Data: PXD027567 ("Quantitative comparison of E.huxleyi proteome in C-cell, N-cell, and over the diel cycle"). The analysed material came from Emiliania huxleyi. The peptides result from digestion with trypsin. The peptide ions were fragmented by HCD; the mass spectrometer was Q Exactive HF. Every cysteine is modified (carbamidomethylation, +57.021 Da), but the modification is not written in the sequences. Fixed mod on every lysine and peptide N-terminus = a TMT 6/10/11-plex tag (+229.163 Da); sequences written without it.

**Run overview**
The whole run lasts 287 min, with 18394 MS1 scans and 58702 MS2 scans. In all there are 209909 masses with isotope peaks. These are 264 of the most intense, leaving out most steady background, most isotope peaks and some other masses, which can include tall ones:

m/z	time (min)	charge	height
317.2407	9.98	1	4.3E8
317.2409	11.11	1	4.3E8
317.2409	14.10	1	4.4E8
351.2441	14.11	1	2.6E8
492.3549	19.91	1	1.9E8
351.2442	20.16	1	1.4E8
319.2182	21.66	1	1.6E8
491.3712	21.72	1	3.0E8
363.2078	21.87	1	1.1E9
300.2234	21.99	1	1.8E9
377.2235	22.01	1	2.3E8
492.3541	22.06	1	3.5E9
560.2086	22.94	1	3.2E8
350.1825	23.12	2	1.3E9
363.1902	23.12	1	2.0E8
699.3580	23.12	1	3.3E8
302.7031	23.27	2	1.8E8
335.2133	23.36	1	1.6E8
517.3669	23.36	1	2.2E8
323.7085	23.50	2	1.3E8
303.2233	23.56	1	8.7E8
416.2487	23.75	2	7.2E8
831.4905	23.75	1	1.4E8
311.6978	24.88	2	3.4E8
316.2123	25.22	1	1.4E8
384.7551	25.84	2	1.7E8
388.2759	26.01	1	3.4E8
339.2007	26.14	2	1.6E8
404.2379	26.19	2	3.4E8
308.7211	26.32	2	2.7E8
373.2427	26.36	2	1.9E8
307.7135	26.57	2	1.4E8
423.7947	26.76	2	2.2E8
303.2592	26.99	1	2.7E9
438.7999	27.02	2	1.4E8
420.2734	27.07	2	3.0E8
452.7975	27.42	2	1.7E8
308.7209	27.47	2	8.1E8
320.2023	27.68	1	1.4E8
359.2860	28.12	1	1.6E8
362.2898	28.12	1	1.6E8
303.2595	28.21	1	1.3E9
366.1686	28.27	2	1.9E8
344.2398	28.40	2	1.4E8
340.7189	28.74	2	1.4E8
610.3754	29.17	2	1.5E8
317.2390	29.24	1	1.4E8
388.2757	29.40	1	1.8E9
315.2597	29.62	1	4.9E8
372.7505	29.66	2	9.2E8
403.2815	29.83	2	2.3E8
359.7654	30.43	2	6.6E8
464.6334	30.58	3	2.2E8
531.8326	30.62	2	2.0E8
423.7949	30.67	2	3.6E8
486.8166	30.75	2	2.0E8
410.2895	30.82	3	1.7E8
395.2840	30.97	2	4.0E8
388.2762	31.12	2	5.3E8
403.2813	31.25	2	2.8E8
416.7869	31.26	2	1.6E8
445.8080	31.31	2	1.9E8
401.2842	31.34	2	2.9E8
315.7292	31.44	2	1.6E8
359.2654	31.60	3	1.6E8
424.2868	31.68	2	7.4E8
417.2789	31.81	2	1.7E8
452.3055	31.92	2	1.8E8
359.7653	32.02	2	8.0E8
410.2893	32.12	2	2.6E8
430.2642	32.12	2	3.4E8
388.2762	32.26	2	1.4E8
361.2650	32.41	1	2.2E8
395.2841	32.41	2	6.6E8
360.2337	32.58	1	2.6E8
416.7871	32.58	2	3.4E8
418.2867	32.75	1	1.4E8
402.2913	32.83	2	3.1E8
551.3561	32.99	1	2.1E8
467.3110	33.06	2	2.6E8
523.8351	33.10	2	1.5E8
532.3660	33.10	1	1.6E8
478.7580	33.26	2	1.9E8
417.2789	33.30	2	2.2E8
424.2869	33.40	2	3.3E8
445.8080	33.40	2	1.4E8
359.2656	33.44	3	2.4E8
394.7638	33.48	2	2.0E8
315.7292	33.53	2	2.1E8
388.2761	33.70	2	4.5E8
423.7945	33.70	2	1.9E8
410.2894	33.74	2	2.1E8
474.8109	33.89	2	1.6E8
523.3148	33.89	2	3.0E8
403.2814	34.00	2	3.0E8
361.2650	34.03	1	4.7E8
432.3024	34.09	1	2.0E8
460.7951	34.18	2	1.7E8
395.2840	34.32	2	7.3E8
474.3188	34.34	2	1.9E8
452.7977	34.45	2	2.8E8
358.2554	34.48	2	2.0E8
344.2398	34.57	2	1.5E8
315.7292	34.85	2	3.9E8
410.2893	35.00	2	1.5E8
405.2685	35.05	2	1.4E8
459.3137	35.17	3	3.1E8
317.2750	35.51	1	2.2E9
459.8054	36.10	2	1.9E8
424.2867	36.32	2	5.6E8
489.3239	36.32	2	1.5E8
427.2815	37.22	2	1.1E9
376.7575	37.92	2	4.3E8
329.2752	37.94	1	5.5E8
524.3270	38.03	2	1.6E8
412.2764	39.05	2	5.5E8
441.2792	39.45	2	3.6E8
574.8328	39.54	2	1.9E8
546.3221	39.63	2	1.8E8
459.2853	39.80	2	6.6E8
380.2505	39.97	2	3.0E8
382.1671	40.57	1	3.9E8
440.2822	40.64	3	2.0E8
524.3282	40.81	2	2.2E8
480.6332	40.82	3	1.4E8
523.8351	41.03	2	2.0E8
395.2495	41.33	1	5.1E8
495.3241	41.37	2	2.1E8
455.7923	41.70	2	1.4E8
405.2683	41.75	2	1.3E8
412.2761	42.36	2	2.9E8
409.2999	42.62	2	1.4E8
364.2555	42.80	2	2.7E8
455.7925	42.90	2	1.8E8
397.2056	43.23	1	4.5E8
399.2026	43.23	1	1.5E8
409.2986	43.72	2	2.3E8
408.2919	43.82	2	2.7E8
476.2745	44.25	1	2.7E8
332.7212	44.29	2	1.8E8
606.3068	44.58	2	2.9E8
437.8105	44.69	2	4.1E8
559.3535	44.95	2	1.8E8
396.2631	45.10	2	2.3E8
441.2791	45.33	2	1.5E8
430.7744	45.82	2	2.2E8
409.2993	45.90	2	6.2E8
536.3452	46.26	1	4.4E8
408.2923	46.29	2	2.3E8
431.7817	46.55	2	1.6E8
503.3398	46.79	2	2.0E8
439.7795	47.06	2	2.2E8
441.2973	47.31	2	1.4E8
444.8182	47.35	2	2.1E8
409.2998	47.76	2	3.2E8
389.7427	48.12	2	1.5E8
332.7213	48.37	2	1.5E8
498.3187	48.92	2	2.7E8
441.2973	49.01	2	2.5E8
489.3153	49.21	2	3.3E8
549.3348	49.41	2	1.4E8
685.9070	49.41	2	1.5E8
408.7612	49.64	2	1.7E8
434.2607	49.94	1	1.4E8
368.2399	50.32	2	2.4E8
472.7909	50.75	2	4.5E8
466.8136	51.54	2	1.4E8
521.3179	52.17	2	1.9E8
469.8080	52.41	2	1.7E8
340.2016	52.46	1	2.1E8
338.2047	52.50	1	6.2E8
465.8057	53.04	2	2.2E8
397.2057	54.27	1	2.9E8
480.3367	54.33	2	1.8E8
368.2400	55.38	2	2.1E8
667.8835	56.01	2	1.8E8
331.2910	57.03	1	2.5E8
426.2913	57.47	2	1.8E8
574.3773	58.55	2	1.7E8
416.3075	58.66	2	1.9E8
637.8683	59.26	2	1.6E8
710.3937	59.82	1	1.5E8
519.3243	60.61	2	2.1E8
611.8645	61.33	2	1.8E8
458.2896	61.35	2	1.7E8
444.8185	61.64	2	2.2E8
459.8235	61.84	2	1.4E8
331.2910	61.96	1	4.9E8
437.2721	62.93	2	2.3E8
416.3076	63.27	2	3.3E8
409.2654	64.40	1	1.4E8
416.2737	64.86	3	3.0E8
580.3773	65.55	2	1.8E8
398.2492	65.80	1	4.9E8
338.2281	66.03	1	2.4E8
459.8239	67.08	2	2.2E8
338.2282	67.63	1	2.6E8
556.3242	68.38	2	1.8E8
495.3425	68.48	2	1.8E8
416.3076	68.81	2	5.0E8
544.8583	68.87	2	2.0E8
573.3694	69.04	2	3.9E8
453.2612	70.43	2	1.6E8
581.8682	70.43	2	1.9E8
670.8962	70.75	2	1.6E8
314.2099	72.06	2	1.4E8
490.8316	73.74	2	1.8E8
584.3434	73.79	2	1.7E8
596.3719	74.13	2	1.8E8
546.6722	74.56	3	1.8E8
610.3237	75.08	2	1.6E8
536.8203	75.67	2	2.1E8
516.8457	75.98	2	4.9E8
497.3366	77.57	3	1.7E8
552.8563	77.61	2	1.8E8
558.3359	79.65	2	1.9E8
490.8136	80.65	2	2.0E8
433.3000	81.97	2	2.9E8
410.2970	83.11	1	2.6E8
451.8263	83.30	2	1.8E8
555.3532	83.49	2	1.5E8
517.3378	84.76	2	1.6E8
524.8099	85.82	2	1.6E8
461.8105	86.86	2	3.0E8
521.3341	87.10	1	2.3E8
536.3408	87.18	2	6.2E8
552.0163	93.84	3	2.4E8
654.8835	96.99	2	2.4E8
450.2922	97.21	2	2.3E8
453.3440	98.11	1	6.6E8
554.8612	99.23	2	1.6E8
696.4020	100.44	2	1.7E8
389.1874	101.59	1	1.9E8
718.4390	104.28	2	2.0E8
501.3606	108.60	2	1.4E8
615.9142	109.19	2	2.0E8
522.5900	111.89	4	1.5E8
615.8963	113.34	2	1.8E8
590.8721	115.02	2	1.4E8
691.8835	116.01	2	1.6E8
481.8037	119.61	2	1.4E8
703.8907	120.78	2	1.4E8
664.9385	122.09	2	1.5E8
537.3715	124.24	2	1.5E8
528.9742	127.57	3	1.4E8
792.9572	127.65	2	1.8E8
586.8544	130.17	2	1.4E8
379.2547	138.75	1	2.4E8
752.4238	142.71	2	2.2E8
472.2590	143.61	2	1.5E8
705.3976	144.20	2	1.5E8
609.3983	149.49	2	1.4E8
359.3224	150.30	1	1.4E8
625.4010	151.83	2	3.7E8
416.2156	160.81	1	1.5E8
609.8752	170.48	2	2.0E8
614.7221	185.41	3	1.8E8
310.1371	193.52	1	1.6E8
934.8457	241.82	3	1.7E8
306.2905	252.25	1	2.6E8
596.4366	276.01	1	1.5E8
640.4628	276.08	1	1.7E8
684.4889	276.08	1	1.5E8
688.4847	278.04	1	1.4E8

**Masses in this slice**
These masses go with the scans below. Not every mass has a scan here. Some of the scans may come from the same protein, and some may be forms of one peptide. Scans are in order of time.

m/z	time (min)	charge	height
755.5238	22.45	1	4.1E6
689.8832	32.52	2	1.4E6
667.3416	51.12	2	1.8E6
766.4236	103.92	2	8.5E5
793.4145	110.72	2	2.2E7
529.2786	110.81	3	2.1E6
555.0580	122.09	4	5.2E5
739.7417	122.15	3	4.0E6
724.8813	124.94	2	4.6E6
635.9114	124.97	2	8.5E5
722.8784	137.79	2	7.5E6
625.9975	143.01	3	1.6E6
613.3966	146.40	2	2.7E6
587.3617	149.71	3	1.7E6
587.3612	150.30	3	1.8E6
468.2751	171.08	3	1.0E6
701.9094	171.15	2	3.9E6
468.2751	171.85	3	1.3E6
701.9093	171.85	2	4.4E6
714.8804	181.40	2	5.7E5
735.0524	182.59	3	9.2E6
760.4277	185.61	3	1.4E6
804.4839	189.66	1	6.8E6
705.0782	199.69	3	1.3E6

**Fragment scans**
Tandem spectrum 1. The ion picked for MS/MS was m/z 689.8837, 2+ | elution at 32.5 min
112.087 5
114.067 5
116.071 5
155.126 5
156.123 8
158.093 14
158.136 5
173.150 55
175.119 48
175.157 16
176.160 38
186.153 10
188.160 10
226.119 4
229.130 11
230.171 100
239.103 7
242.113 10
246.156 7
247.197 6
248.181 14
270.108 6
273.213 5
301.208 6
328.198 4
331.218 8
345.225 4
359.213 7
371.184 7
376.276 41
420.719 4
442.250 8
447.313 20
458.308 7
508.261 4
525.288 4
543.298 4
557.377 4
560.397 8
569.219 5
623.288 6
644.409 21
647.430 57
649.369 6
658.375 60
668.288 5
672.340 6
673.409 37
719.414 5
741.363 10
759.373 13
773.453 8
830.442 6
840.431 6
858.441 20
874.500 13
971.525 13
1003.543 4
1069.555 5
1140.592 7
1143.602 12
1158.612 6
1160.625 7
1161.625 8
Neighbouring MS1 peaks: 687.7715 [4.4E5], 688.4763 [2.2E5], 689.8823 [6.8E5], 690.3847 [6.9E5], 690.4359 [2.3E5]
What each peak is: no assignments
Interpretation: no reliable match

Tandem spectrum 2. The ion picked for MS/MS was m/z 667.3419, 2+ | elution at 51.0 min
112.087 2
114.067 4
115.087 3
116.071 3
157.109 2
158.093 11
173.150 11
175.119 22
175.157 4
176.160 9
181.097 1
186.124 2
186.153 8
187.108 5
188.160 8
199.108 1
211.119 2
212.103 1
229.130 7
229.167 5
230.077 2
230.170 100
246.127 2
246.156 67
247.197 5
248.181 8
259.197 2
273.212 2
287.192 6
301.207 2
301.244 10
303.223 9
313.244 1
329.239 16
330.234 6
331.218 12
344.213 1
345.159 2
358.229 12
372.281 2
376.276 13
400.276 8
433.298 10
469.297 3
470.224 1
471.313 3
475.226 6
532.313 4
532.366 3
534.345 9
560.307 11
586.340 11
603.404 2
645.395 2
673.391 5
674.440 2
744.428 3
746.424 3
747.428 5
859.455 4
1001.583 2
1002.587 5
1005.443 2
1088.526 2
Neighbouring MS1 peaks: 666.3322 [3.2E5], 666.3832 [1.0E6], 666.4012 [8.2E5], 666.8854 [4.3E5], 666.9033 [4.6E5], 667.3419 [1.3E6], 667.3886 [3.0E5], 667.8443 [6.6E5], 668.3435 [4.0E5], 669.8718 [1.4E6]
What each peak is: R-NH3 immonium at 112.087 | y1-H2O at 157.109 | y1-NH3 at 158.093 | y1 at 175.119 | y2-NH3 at 229.130 | intact tag at 230.170 | y2 at 246.156 | a1 at 301.244 | b1 at 329.239 | int. ACL at 345.159 | a2 at 372.281 | b2 at 400.276 | y4 at 475.226 | a3 at 532.313 | b3 at 560.307 | a4 at 645.395 | b4 at 673.391 | b5 at 744.428 | b6 at 859.455 | y9 at 1005.443 | b8 at 1088.526
Interpretation: VACLADNDAR [confident, 99%]

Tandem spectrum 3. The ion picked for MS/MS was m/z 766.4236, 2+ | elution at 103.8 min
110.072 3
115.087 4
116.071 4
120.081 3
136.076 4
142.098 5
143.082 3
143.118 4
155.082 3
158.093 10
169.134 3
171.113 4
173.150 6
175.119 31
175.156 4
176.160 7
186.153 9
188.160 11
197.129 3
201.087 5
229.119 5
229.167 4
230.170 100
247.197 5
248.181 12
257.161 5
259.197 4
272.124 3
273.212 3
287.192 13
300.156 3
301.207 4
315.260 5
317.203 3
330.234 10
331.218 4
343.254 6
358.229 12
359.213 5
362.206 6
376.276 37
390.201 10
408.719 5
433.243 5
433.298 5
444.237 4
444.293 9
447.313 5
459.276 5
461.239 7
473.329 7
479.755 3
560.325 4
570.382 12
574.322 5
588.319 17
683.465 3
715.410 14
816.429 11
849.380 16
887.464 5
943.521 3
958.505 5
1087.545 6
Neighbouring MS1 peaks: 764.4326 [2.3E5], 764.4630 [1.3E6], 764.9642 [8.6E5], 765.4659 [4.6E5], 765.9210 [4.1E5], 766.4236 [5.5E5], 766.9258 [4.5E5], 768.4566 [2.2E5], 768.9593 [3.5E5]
What each peak is: intact tag at 230.170 | a1 at 362.206 | y1 at 376.276 | b1 at 390.201 | a2 at 433.243 | b2 at 461.239 | y2 at 473.329 | y3 at 570.382 | b3 at 574.322 | y4 at 683.465 | b5 at 849.380
Interpretation: CAICDIPPK [probable, 95%]
Probable second peptide in the scan: GATEIDAAEVAVR [z=2] - y1 at 175.119 | b2 at 358.229 | y4 at 444.293 | b3 at 459.276 | b4 at 588.319 | y7 at 715.410 | b6 at 816.429 | b7 at 887.464 | y9 at 943.521 | b8 at 958.505 | b9 at 1087.545

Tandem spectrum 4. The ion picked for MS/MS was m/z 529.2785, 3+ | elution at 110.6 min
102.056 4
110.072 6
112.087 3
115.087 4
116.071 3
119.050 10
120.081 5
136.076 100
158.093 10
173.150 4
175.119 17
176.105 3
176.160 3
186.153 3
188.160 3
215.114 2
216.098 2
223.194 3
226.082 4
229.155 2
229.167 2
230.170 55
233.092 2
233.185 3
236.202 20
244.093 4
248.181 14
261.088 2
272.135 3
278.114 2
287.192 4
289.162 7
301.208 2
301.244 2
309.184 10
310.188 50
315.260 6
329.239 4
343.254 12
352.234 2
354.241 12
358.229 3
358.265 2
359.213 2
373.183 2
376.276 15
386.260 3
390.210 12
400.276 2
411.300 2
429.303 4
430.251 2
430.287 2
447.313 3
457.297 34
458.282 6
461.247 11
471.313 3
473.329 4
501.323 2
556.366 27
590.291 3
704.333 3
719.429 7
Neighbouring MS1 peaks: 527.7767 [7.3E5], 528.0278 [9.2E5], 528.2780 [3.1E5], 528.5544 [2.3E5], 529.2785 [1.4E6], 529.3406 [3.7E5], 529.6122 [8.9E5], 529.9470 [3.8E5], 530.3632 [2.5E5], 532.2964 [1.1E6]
What each peak is: E immonium at 102.056 | R-NH3 immonium at 112.087 | Y immonium at 136.076 | y1-NH3 at 158.093 | y1 at 175.119 | y2-NH3 at 215.114 | int. TGG at 216.098 | int. NE-H2O at 226.082 | intact tag at 230.170 | int. NE at 244.093 | y3-NH3 at 272.135 | int. YN at 278.114 | y3 at 289.162 | a1 at 315.260 | b1 at 343.254 | y4-NH3 at 373.183 | y4 at 390.210 | a2 at 429.303 | b2 at 457.297 | y5 at 461.247 | b3 at 556.366 | y6 at 590.291 | y7 at 704.333 | b4 at 719.429
Interpretation: INVYYNEATGGR [confident, 99%]

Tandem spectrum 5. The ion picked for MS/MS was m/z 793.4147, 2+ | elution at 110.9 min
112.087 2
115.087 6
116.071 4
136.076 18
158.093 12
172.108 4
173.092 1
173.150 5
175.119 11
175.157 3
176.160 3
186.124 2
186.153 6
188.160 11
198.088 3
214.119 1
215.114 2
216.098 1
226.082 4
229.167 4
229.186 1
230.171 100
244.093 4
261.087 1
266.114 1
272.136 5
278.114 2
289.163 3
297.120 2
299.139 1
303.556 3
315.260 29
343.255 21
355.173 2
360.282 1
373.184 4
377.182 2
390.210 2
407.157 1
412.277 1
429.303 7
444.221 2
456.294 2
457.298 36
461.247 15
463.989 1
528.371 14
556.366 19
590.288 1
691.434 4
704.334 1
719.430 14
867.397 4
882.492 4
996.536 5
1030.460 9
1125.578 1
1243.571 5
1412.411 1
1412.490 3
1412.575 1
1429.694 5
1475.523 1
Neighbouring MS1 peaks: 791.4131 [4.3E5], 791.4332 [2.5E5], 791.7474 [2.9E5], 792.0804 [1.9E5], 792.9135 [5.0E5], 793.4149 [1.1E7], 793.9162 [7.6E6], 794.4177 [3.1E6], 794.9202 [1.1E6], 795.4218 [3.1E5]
Same neutral mass as scan 4, at another charge and at about the same time. Shared peaks include that scan's b3, b4, y1, y3, y4, y5, y6 and y7.
What each peak is: R-NH3 immonium at 112.087 | Y immonium at 136.076 | y1-NH3 at 158.093 | int. AT at 173.092 | y1 at 175.119 | int. NV-CO at 186.124 | int. TGG-H2O at 198.088 | int. NV at 214.119 | y2-NH3 at 215.114 | int. TGG at 216.098 | int. NE-H2O at 226.082 | intact tag at 230.171 | int. NE at 244.093 | y3-NH3 at 272.136 | int. YN at 278.114 | y3 at 289.163 | a1 at 315.260 | b1 at 343.255 | y4-NH3 at 373.184 | int. NVY at 377.182 | y4 at 390.210 | int. YNE at 407.157 | a2 at 429.303 | y5-NH3 at 444.221 | b2 at 457.298 | y5 at 461.247 | a3 at 528.371 | b3 at 556.366 | y6 at 590.288 | a4 at 691.434 | y7 at 704.334 | b4 at 719.430 | y8 at 867.397 | b5 at 882.492 | b6 at 996.536 | y9 at 1030.460 | b7 at 1125.578 | y11 at 1243.571
Interpretation: INVYYNEATGGR [confident, 99%]

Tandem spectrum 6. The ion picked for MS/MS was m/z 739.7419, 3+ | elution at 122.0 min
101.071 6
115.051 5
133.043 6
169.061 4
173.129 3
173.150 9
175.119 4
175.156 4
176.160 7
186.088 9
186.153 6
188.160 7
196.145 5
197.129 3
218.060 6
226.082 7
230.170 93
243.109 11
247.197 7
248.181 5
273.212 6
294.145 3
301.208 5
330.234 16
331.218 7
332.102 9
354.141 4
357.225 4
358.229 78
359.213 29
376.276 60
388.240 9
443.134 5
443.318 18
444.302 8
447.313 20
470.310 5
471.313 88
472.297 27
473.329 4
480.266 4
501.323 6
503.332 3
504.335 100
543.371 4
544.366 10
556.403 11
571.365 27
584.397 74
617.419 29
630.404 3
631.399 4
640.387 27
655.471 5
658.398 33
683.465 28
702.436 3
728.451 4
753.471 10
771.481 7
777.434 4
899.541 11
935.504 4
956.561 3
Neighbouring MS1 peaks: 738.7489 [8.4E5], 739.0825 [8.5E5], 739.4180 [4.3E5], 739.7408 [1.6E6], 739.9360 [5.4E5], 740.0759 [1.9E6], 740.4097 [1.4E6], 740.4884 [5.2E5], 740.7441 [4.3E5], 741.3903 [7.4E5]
What each peak is: Q immonium at 101.071 | C(cam) immonium at 133.043 | intact tag at 230.170 | int. QGG at 243.109 | a1 at 331.218 | int. CGN at 332.102 | b1 at 359.213 | y1 at 376.276 | a2 at 444.302 | y2 at 447.313 | b2 at 472.297 | y3 at 504.335 | a3 at 543.371 | b3 at 571.365 | y4 at 617.419 | a4 at 630.404 | b4-H2O at 640.387 | b4 at 658.398 | y5-NH3 at 728.451 | b5-H2O at 753.471 | b5 at 771.481 | b6 at 899.541 | b7 at 956.561
Interpretation: EIVSIQGGQCGNQIGAK [confident, 99%]

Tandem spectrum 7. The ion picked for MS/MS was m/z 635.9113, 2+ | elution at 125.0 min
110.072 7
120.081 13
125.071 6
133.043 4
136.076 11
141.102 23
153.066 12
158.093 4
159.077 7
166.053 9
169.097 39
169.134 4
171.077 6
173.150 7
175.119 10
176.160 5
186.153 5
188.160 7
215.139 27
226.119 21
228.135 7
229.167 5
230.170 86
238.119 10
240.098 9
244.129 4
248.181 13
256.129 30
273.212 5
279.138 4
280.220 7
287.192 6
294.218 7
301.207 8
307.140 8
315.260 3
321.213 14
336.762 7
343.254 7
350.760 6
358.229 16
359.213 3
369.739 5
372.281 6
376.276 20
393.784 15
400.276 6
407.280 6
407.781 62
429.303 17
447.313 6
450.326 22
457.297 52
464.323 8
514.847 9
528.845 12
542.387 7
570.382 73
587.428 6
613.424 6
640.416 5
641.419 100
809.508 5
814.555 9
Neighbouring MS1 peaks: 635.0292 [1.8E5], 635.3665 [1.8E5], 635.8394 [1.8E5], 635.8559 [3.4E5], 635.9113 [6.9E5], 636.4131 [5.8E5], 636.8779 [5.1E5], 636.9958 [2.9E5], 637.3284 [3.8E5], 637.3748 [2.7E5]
What each peak is: no assignments
Interpretation: unknown

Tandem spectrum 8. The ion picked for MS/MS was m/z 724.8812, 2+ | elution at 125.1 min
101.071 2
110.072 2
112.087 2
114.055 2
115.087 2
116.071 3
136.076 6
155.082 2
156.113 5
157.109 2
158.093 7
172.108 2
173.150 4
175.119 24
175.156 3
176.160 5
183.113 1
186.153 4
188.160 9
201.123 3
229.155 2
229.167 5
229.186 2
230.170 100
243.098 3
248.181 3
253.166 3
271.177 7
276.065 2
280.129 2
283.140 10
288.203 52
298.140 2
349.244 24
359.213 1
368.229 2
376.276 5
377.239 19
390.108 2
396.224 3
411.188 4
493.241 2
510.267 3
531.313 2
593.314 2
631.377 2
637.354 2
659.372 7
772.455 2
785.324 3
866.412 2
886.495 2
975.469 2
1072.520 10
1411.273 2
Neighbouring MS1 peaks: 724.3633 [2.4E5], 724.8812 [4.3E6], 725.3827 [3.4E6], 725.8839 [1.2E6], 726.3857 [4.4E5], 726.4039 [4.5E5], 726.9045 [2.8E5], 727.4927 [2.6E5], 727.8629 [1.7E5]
What each peak is: Q immonium at 101.071 | R-NH3 immonium at 112.087 | int. PG at 155.082 | y1-H2O at 157.109 | y1-NH3 at 158.093 | y1 at 175.119 | intact tag at 230.170 | y2-NH3 at 271.177 | int. CD at 276.065 | int. PGQ at 283.140 | y2 at 288.203 | a1 at 349.244 | b1 at 377.239 | int. NCD at 390.108 | int. PGQL at 396.224 | int. PGQLN at 510.267 | b3 at 531.313 | a4 at 631.377 | b4 at 659.372 | b5 at 772.455 | b6 at 886.495 | y8 at 975.469 | y9 at 1072.520
Interpretation: FPGQLNCDLR [confident, 99%]

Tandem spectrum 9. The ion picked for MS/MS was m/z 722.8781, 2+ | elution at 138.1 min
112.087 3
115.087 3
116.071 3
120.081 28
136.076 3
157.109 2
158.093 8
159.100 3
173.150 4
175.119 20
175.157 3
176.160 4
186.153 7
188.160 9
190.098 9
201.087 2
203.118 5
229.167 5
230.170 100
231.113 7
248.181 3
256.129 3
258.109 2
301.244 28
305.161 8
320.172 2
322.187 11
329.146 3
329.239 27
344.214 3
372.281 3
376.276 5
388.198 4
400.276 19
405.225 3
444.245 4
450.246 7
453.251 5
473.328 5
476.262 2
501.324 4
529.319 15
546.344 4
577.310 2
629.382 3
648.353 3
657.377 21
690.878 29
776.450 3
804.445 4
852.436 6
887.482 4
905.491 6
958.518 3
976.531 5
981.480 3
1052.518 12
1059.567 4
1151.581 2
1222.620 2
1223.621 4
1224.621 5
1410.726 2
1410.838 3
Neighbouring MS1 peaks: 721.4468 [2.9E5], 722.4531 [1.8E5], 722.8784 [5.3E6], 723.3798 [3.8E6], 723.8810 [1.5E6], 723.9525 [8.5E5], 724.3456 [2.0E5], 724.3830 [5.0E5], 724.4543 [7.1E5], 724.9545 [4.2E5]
What each peak is: R-NH3 immonium at 112.087 | F immonium at 120.081 | y1-H2O at 157.109 | y1-NH3 at 158.093 | y1 at 175.119 | int. AE at 201.087 | intact tag at 230.170 | int. EQ at 258.109 | a1 at 301.244 | y2-NH3 at 305.161 | y2 at 322.187 | int. AEQ at 329.146 | b1 at 329.239 | a2 at 372.281 | b2 at 400.276 | y3-CH4SO at 405.225 | y4-CH4SO at 476.262 | a3 at 501.324 | b3 at 529.319 | y5-CH4SO at 577.310 | a4 at 629.382 | b4 at 657.377 | parent-CH4SO++ at 690.878 | a5 at 776.450 | b5 at 804.445 | y7-CH4SO at 852.436 | b6-H2O at 887.482 | b6 at 905.491 | b7-H2O at 958.518 | b7 at 976.531 | y8-CH4SO at 981.480 | y9-CH4SO at 1052.518 | b8-CH4SO at 1059.567
Interpretation: VAEQFTAM[Oxidation]FR [confident, 99%]

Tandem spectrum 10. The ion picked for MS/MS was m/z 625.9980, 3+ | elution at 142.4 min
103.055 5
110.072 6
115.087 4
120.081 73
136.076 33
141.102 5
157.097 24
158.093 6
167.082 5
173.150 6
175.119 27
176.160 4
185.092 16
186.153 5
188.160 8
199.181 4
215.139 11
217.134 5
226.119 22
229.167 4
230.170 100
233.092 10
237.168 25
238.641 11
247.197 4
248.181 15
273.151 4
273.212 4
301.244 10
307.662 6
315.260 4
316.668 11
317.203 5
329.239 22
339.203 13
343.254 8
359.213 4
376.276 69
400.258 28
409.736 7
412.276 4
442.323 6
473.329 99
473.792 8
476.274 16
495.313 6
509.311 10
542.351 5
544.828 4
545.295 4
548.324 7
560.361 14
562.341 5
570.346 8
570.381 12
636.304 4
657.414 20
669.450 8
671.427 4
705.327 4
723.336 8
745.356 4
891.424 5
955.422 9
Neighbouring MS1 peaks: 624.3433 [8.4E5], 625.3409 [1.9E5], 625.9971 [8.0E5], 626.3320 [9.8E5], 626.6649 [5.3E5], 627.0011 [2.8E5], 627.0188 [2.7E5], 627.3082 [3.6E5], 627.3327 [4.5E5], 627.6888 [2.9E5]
What each peak is: F immonium at 120.081 | Y immonium at 136.076 | int. PS-CO at 157.097 | int. PS-H2O at 167.082 | int. PS at 185.092 | intact tag at 230.170 | y2++ at 237.168 | a1 at 301.244 | b1 at 329.239 | y1 at 376.276 | b2-CH4SO at 412.276 | y2 at 473.329 | b2 at 476.274 | y3-H2O at 542.351 | y3 at 560.361 | b3 at 636.304 | y4 at 657.414 | b4-H2O at 705.327 | b4 at 723.336 | b6-H2O at 955.422
Interpretation: VM[Oxidation]CSYSVFPSPK [confident, 99%]

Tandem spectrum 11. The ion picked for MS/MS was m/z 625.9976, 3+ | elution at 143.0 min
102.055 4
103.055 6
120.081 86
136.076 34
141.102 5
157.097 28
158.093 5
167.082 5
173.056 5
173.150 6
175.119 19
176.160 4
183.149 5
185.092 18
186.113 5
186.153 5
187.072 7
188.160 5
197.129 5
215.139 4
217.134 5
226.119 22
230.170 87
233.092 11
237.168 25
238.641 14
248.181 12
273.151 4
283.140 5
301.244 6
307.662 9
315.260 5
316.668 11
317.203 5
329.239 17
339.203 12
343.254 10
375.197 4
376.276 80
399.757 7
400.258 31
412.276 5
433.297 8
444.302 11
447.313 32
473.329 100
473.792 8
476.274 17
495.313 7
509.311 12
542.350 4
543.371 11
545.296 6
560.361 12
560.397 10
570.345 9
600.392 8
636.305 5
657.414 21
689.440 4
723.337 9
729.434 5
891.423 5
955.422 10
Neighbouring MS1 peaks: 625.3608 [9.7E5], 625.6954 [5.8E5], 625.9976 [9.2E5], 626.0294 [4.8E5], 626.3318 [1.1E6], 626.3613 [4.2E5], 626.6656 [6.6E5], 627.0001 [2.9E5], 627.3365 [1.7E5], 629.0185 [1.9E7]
The same precursor as scan 10. Shared peaks include that scan's b2, b3, b4, y1, y2, y2++, y3 and y4.
What each peak is: F immonium at 120.081 | Y immonium at 136.076 | int. PS-CO at 157.097 | int. PS-H2O at 167.082 | int. PS at 185.092 | intact tag at 230.170 | y2++ at 237.168 | a1 at 301.244 | b1 at 329.239 | y1 at 376.276 | b2-CH4SO at 412.276 | y2 at 473.329 | b2 at 476.274 | y3-H2O at 542.350 | y3 at 560.361 | b3 at 636.305 | y4 at 657.414 | b4 at 723.337 | b6-H2O at 955.422
Interpretation: VM[Oxidation]CSYSVFPSPK [confident, 99%]

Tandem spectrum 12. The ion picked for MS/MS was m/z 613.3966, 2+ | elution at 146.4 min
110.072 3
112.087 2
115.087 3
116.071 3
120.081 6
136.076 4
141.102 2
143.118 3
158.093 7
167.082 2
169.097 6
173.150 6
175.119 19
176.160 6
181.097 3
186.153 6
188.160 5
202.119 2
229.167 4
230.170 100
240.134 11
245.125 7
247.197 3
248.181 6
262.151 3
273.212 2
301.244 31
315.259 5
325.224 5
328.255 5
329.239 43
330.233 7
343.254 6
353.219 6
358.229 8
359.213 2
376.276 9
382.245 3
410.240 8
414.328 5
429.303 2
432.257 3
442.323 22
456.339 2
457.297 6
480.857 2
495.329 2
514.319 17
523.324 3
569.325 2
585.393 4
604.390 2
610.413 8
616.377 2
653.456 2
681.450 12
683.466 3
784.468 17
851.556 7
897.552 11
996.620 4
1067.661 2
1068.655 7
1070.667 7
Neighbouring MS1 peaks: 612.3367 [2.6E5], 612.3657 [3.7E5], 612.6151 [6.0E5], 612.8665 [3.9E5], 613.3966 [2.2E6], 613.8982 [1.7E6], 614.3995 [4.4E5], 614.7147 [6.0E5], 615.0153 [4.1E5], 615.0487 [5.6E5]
What each peak is: R-NH3 immonium at 112.087 | y1-NH3 at 158.093 | y1 at 175.119 | intact tag at 230.170 | int. PAA at 240.134 | y2-NH3 at 245.125 | y2 at 262.151 | a1 at 301.244 | b1 at 329.239 | int. LPAA at 353.219 | int. PAAIG at 410.240 | a2 at 414.328 | y4 at 432.257 | b2 at 442.323 | int. PAAIGI at 523.324 | parent-H2O++ at 604.390 | b4 at 610.413 | y6 at 616.377 | a5 at 653.456 | b5 at 681.450 | y8 at 784.468 | b7 at 851.556 | y9 at 897.552
Interpretation: VLPAAIGISR [confident, 99%]

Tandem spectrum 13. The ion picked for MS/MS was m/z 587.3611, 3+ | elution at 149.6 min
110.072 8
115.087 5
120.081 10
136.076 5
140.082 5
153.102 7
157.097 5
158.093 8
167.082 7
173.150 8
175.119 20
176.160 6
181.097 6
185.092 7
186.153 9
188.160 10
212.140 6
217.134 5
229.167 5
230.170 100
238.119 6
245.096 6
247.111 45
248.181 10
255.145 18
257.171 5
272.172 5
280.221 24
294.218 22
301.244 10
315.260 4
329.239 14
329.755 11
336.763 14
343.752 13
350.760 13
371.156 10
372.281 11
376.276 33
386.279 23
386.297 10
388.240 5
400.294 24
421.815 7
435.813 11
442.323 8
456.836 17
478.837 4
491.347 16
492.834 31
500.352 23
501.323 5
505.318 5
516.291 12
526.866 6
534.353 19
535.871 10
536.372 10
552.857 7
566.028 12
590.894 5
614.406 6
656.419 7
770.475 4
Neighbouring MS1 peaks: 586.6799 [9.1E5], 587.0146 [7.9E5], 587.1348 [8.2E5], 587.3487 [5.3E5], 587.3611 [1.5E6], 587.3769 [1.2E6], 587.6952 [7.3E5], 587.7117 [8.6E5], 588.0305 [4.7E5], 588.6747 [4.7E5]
What each peak is: F immonium at 120.081 | y1-NH3 at 158.093 | y1 at 175.119 | intact tag at 230.170 | y2-NH3 at 255.145 | y2 at 272.172 | b1++ at 294.218 | b2++ at 350.760 | b3++ at 386.279 | b4++ at 435.813 | b5++ at 492.834 | y4 at 516.291 | parent-CH4SO+++ at 566.028
Interpretation: KLAVNM[Oxidation]IPFPR [confident, 99%]

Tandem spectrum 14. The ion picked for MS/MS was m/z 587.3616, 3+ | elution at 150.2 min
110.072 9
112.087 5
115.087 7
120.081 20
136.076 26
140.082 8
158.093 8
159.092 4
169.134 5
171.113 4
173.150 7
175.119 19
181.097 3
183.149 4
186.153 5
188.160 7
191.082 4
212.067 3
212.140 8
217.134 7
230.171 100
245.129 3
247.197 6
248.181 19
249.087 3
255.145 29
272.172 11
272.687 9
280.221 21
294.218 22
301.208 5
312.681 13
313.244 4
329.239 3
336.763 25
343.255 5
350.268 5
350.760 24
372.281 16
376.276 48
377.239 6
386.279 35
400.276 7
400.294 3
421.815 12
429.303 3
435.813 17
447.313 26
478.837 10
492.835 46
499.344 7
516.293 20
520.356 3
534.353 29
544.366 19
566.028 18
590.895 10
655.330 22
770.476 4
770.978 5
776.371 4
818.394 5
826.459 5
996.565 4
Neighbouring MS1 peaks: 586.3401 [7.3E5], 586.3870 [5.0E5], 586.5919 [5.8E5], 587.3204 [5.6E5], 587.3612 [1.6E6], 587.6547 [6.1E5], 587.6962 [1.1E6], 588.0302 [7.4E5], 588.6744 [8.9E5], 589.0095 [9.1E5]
The same precursor as scan 13. Recurring here: scan 13's b1++, b2++, b3++, b4++, b5++, y1, y2 and y4.
What each peak is: R-NH3 immonium at 112.087 | F immonium at 120.081 | y1-NH3 at 158.093 | y1 at 175.119 | intact tag at 230.171 | y2-NH3 at 255.145 | y2 at 272.172 | b1++ at 294.218 | b2++ at 350.760 | b3++ at 386.279 | b4++ at 435.813 | b5++ at 492.835 | y4 at 516.293 | parent-CH4SO+++ at 566.028 | y7-CH4SO at 826.459 | y9-CH4SO at 996.565
Interpretation: KLAVNM[Oxidation]IPFPR [confident, 99%]

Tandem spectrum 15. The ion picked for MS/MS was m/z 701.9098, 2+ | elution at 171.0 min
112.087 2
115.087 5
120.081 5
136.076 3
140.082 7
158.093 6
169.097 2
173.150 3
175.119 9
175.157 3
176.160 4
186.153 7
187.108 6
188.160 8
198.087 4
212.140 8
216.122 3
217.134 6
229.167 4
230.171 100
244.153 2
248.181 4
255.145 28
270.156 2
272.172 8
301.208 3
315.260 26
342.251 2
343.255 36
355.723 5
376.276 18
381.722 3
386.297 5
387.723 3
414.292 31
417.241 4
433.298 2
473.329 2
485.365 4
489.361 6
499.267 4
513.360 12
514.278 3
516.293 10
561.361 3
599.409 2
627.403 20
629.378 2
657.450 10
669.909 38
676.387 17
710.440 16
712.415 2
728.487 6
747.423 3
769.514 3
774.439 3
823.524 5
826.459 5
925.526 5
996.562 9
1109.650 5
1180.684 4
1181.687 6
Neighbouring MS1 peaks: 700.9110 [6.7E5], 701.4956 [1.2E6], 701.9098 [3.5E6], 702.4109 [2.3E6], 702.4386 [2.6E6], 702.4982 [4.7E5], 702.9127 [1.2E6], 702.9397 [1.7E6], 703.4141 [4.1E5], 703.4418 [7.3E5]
Against scan 13, the neutral mass is about 357.26 Da lighter. The peaks in common include scan 13's y1, y2 and y4.
What each peak is: R-NH3 immonium at 112.087 | F immonium at 120.081 | y1-NH3 at 158.093 | y1 at 175.119 | intact tag at 230.171 | y2-NH3 at 255.145 | y2 at 272.172 | a1 at 315.260 | b1 at 343.255 | a2 at 386.297 | b2 at 414.292 | a3 at 485.365 | y4-NH3 at 499.267 | b3 at 513.360 | y4 at 516.293 | a4 at 599.409 | b4 at 627.403 | y5 at 629.378 | parent-CH4SO++ at 669.909 | b5-CH4SO at 710.440 | y6-CH4SO at 712.415 | b5 at 774.439 | b6-CH4SO at 823.524 | y7-CH4SO at 826.459 | y8-CH4SO at 925.526 | y9-CH4SO at 996.562
Interpretation: LAVNM[Oxidation]IPFPR [confident, 99%]
Probable second peptide in the scan: LAFDAPALK [z=2] - y1 at 376.276 | y2 at 489.361 | b3 at 561.361 | y4 at 657.450 | b4 at 676.387 | y5 at 728.487 | b5 at 747.423

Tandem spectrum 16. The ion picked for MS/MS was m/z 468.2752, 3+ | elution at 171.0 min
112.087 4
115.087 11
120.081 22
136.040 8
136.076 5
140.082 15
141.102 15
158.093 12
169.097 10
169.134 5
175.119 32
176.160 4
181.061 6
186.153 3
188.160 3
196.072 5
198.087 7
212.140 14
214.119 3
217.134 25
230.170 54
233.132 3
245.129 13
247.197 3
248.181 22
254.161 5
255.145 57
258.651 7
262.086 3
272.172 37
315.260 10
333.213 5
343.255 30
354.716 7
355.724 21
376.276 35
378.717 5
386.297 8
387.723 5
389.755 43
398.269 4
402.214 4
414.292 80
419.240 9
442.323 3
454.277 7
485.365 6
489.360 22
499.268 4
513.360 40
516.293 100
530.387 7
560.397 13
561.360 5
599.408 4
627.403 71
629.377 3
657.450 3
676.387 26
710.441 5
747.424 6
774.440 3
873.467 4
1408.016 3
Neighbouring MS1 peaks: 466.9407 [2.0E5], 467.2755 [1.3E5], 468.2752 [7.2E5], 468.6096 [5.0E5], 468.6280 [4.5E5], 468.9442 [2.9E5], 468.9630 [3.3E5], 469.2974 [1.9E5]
The same neutral mass as scan 15, in a different charge state and at about the same time. The peaks in common include that scan's b2, b3, b4, b5, y1, y2, y4 and y5.
What each peak is: R-NH3 immonium at 112.087 | F immonium at 120.081 | y1-NH3 at 158.093 | y1 at 175.119 | int. VN at 214.119 | int. PF-CO at 217.134 | intact tag at 230.170 | int. PF at 245.129 | y2-H2O at 254.161 | y2-NH3 at 255.145 | y4++ at 258.651 | int. NM[Oxidation] at 262.086 | y2 at 272.172 | a1 at 315.260 | b1 at 343.255 | a2 at 386.297 | y3-NH3 at 402.214 | b2 at 414.292 | y3 at 419.240 | a3 at 485.365 | y4-NH3 at 499.268 | b3 at 513.360 | y4 at 516.293 | a4 at 599.408 | b4 at 627.403 | y5 at 629.377 | b5-CH4SO at 710.441 | b5 at 774.440
Interpretation: LAVNM[Oxidation]IPFPR [confident, 99%]
Probable second peptide in the scan: LAFDAPALK [z=3] - y1 at 376.276 | y2 at 489.360 | y3 at 560.397 | b3 at 561.360 | y4 at 657.450 | b4 at 676.387 | b5 at 747.424

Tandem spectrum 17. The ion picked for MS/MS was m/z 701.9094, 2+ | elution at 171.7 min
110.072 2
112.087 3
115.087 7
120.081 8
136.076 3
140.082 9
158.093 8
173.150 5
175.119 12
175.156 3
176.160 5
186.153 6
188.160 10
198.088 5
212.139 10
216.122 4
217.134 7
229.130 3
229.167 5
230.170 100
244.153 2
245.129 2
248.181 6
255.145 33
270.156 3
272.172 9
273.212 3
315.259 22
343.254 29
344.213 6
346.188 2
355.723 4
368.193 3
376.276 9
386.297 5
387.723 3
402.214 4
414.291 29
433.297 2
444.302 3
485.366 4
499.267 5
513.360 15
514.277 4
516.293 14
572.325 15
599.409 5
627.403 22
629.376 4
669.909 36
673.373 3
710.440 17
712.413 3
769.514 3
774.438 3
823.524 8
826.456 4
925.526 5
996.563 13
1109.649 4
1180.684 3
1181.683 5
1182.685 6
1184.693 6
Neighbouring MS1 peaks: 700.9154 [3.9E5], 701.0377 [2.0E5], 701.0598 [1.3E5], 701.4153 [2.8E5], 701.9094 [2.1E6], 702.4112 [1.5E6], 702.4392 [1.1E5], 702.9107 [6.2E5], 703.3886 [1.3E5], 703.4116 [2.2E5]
Same neutral mass as scan 16, in a different charge state. The peaks in common include that scan's b2, b3, b4, b5, y1, y2, y4 and y5.
What each peak is: R-NH3 immonium at 112.087 | F immonium at 120.081 | y1-NH3 at 158.093 | y1 at 175.119 | intact tag at 230.170 | y2-NH3 at 255.145 | y2 at 272.172 | a1 at 315.259 | b1 at 343.254 | a2 at 386.297 | y3-NH3 at 402.214 | b2 at 414.291 | a3 at 485.366 | y4-NH3 at 499.267 | b3 at 513.360 | y4 at 516.293 | a4 at 599.409 | b4 at 627.403 | y5 at 629.376 | parent-CH4SO++ at 669.909 | b5-CH4SO at 710.440 | y6-CH4SO at 712.413 | b5 at 774.438 | b6-CH4SO at 823.524 | y7-CH4SO at 826.456 | y8-CH4SO at 925.526 | y9-CH4SO at 996.563
Interpretation: LAVNM[Oxidation]IPFPR [confident, 99%]

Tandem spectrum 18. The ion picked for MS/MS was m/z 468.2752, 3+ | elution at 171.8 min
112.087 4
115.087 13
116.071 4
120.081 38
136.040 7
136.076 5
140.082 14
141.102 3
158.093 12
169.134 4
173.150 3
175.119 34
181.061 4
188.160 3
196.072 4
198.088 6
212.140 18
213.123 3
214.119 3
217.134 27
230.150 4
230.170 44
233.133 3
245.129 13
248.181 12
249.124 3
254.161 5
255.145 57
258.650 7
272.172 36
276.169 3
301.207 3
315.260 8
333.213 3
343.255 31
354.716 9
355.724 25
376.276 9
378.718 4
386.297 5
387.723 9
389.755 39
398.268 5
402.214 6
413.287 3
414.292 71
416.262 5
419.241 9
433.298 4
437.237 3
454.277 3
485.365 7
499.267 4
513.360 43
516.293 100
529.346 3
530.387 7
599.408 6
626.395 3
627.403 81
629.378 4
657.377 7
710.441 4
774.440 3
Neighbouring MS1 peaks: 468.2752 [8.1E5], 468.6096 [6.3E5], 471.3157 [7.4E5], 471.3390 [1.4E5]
The same precursor as scan 16. The peaks in common include scan 16's b4, b5, y1, y2, y3, y4, y4++ and y5.
What each peak is: R-NH3 immonium at 112.087 | F immonium at 120.081 | y1-NH3 at 158.093 | y1 at 175.119 | int. VN at 214.119 | int. PF-CO at 217.134 | intact tag at 230.170 | int. PF at 245.129 | y2-H2O at 254.161 | y2-NH3 at 255.145 | y4++ at 258.650 | y2 at 272.172 | a1 at 315.260 | b1 at 343.255 | a2 at 386.297 | y3-NH3 at 402.214 | b2 at 414.292 | y3 at 419.241 | a3 at 485.365 | y4-NH3 at 499.267 | b3 at 513.360 | y4 at 516.293 | a4 at 599.408 | b4 at 627.403 | y5 at 629.378 | b5-CH4SO at 710.441 | b5 at 774.440
Interpretation: LAVNM[Oxidation]IPFPR [confident, 99%]

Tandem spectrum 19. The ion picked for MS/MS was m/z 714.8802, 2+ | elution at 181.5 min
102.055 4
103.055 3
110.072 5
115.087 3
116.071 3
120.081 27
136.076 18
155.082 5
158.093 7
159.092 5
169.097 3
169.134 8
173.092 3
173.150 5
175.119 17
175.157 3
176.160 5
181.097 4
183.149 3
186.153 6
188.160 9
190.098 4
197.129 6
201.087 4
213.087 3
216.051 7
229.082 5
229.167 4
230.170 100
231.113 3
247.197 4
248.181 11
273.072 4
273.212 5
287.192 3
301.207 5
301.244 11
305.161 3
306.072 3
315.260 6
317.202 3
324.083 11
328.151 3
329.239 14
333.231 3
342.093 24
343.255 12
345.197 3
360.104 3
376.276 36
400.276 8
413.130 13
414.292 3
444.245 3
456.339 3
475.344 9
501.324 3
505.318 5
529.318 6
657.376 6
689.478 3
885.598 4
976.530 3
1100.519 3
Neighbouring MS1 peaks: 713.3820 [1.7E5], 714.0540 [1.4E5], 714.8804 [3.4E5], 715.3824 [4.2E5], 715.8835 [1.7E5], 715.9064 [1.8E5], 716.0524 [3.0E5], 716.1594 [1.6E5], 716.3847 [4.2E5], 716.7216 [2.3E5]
Compared with scan 9, the neutral mass is about 16.00 Da lighter. Shared peaks include that scan's b1, b2, b3, b4, b7 and y1.
What each peak is: E immonium at 102.055 | F immonium at 120.081 | y1-NH3 at 158.093 | y1 at 175.119 | intact tag at 230.170 | a1 at 301.244 | y2-NH3 at 305.161 | b1 at 329.239 | b2 at 400.276 | a3 at 501.324 | b3 at 529.318 | b4 at 657.376 | b7 at 976.530 | y9 at 1100.519
Interpretation: VAEQFTAMFR [confident, 99%]

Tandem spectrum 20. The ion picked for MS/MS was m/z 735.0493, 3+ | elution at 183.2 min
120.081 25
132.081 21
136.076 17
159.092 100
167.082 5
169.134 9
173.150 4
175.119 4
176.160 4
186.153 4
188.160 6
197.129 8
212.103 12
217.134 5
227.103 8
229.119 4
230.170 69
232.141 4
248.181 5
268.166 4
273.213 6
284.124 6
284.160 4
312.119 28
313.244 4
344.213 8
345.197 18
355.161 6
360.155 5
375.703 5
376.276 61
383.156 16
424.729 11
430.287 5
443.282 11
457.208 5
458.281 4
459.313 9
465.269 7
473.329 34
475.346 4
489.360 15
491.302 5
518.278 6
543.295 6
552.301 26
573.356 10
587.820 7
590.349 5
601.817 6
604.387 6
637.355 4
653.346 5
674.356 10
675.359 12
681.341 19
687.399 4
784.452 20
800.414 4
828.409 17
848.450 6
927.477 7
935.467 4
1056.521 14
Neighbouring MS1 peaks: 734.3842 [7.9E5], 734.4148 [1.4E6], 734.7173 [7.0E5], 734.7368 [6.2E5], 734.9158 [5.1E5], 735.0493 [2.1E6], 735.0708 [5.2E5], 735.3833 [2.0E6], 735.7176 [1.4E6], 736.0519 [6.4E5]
What each peak is: F immonium at 120.081 | Y immonium at 136.076 | W immonium at 159.092 | intact tag at 230.170 | b1 at 344.213 | y1 at 376.276 | y5++ at 424.729 | y2-CH4SO at 459.313 | b3 at 518.278 | y3-CH4SO at 573.356 | y3 at 637.355 | a4 at 653.346 | b4 at 681.341 | y4-CH4SO at 687.399 | y5-CH4SO at 784.452 | a5 at 800.414 | b5 at 828.409 | y5 at 848.450 | b6 at 927.477 | b7 at 1056.521
Interpretation: NSSYFVEWIPNNM[Oxidation]K [confident, 99%]

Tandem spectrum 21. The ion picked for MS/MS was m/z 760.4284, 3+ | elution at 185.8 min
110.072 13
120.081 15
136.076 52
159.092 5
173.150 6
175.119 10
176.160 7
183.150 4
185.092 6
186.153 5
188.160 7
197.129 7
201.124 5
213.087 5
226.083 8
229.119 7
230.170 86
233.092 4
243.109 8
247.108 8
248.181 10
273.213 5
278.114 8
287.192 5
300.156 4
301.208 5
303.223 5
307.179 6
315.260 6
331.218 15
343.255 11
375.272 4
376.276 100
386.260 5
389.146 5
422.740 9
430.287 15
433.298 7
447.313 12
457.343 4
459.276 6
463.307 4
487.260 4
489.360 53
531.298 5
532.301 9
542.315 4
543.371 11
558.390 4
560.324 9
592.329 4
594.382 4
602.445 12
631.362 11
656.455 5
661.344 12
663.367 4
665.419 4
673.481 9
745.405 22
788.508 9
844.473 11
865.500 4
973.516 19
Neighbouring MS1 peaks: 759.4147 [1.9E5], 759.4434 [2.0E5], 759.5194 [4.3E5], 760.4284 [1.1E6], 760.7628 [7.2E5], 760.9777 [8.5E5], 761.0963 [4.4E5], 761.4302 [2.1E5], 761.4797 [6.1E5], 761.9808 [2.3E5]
What each peak is: Y immonium at 136.076 | int. VE-CO at 201.124 | int. VE at 229.119 | intact tag at 230.170 | int. NQ at 243.109 | int. YN at 278.114 | int. IDA at 300.156 | a1 at 303.223 | b1 at 331.218 | y1 at 376.276 | b2 at 459.276 | y2 at 489.360 | b3-H2O at 542.315 | b3 at 560.324 | y3 at 602.445 | b4 at 631.362 | y4-NH3 at 656.455 | y4 at 673.481 | b5 at 745.405 | y5 at 788.508 | b6 at 844.473 | b7 at 973.516
Interpretation: TQTANVEYNQIDALLK [confident, 99%]

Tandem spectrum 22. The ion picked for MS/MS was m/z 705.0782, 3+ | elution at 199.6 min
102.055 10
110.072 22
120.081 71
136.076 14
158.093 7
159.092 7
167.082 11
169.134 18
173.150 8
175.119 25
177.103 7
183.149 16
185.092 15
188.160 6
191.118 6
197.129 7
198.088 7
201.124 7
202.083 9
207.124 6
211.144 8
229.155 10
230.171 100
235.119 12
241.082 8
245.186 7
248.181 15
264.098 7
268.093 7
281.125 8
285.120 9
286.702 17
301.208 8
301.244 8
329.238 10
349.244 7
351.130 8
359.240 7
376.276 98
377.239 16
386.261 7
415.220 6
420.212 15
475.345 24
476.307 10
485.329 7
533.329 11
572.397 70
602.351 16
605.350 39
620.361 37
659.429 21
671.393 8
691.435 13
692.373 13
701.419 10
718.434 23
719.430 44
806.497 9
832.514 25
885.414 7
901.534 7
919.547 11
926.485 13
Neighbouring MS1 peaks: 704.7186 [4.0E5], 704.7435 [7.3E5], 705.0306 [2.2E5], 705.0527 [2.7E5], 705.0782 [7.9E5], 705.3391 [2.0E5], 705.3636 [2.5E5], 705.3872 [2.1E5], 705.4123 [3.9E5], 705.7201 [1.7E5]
What each peak is: F immonium at 120.081 | int. SP-H2O at 167.082 | int. PV-CO at 169.134 | int. SP at 185.092 | int. PV at 197.129 | int. IS at 201.124 | int. SN at 202.083 | intact tag at 230.171 | y3++ at 286.702 | a1 at 301.244 | b1 at 329.238 | y1 at 376.276 | b2 at 386.261 | y2 at 475.345 | b3 at 533.329 | y3 at 572.397 | b4-H2O at 602.351 | b4 at 620.361 | y4 at 659.429 | a5 at 691.435 | b5-H2O at 701.419 | b5 at 719.430 | y5 at 806.497 | b6 at 832.514 | b7-H2O at 901.534 | b7 at 919.547
Interpretation: VGFSVISNTTAFSPVK via the M+1 peak [confident, 99%]

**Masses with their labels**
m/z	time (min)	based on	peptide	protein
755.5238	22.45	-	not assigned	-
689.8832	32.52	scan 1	not assigned	-
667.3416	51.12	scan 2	VACLADNDAR	UTP-monosaccharide-1-phosphate uridylyltransferase (R1DEG8)
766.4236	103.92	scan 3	CAICDIPPK	TUBB1
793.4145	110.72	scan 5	INVYYNEATGGR	TUBB1
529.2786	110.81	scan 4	INVYYNEATGGR	TUBB1
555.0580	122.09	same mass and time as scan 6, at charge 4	EIVSIQGGQCGNQIGAK	TUBB1
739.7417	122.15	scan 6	EIVSIQGGQCGNQIGAK	TUBB1
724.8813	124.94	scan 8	FPGQLNCDLR	TUBB1
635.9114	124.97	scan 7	not assigned	-
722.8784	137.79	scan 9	VAEQFTAM[Oxidation]FR	TUBB1
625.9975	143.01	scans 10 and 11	VM[Oxidation]CSYSVFPSPK	TUBB1
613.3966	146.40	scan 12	VLPAAIGISR	UTP-monosaccharide-1-phosphate uridylyltransferase (R1DEG8)
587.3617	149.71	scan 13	KLAVNM[Oxidation]IPFPR	TUBB1
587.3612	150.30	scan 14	KLAVNM[Oxidation]IPFPR	TUBB1
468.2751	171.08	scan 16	LAVNM[Oxidation]IPFPR	TUBB1
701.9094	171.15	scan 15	LAVNM[Oxidation]IPFPR	TUBB1
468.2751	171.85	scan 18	LAVNM[Oxidation]IPFPR	TUBB1
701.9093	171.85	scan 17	LAVNM[Oxidation]IPFPR	TUBB1
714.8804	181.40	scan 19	VAEQFTAMFR	TUBB1
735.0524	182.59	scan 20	NSSYFVEWIPNNM[Oxidation]K	TUBB1
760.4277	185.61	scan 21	TQTANVEYNQIDALLK	UTP-monosaccharide-1-phosphate uridylyltransferase (R1DEG8)
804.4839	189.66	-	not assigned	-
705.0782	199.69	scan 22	VGFSVISNTTAFSPVK via the M+1 peak	UTP-monosaccharide-1-phosphate uridylyltransferase (R1DEG8)

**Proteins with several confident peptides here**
- Scans 2, 12, 21 and 22: 4 peptides of UTP-monosaccharide-1-phosphate uridylyltransferase (EMIHUDRAFT_427850, R1DEG8). These scans cover residues 194-203, 258-267, 299-314 and 423-438 of its 652 residues.
- Scans 3, 4, 5, 6, 8, 9, 10, 11, 13, 14, 15, 16, 17, 18, 19 and 20: 9 peptides of Tubulin beta chain (TUBB1, R1BPR0). These scans cover residues 3-19, 47-58, 163-174, 242-262, 337-359 and 381-390 of its 444 residues.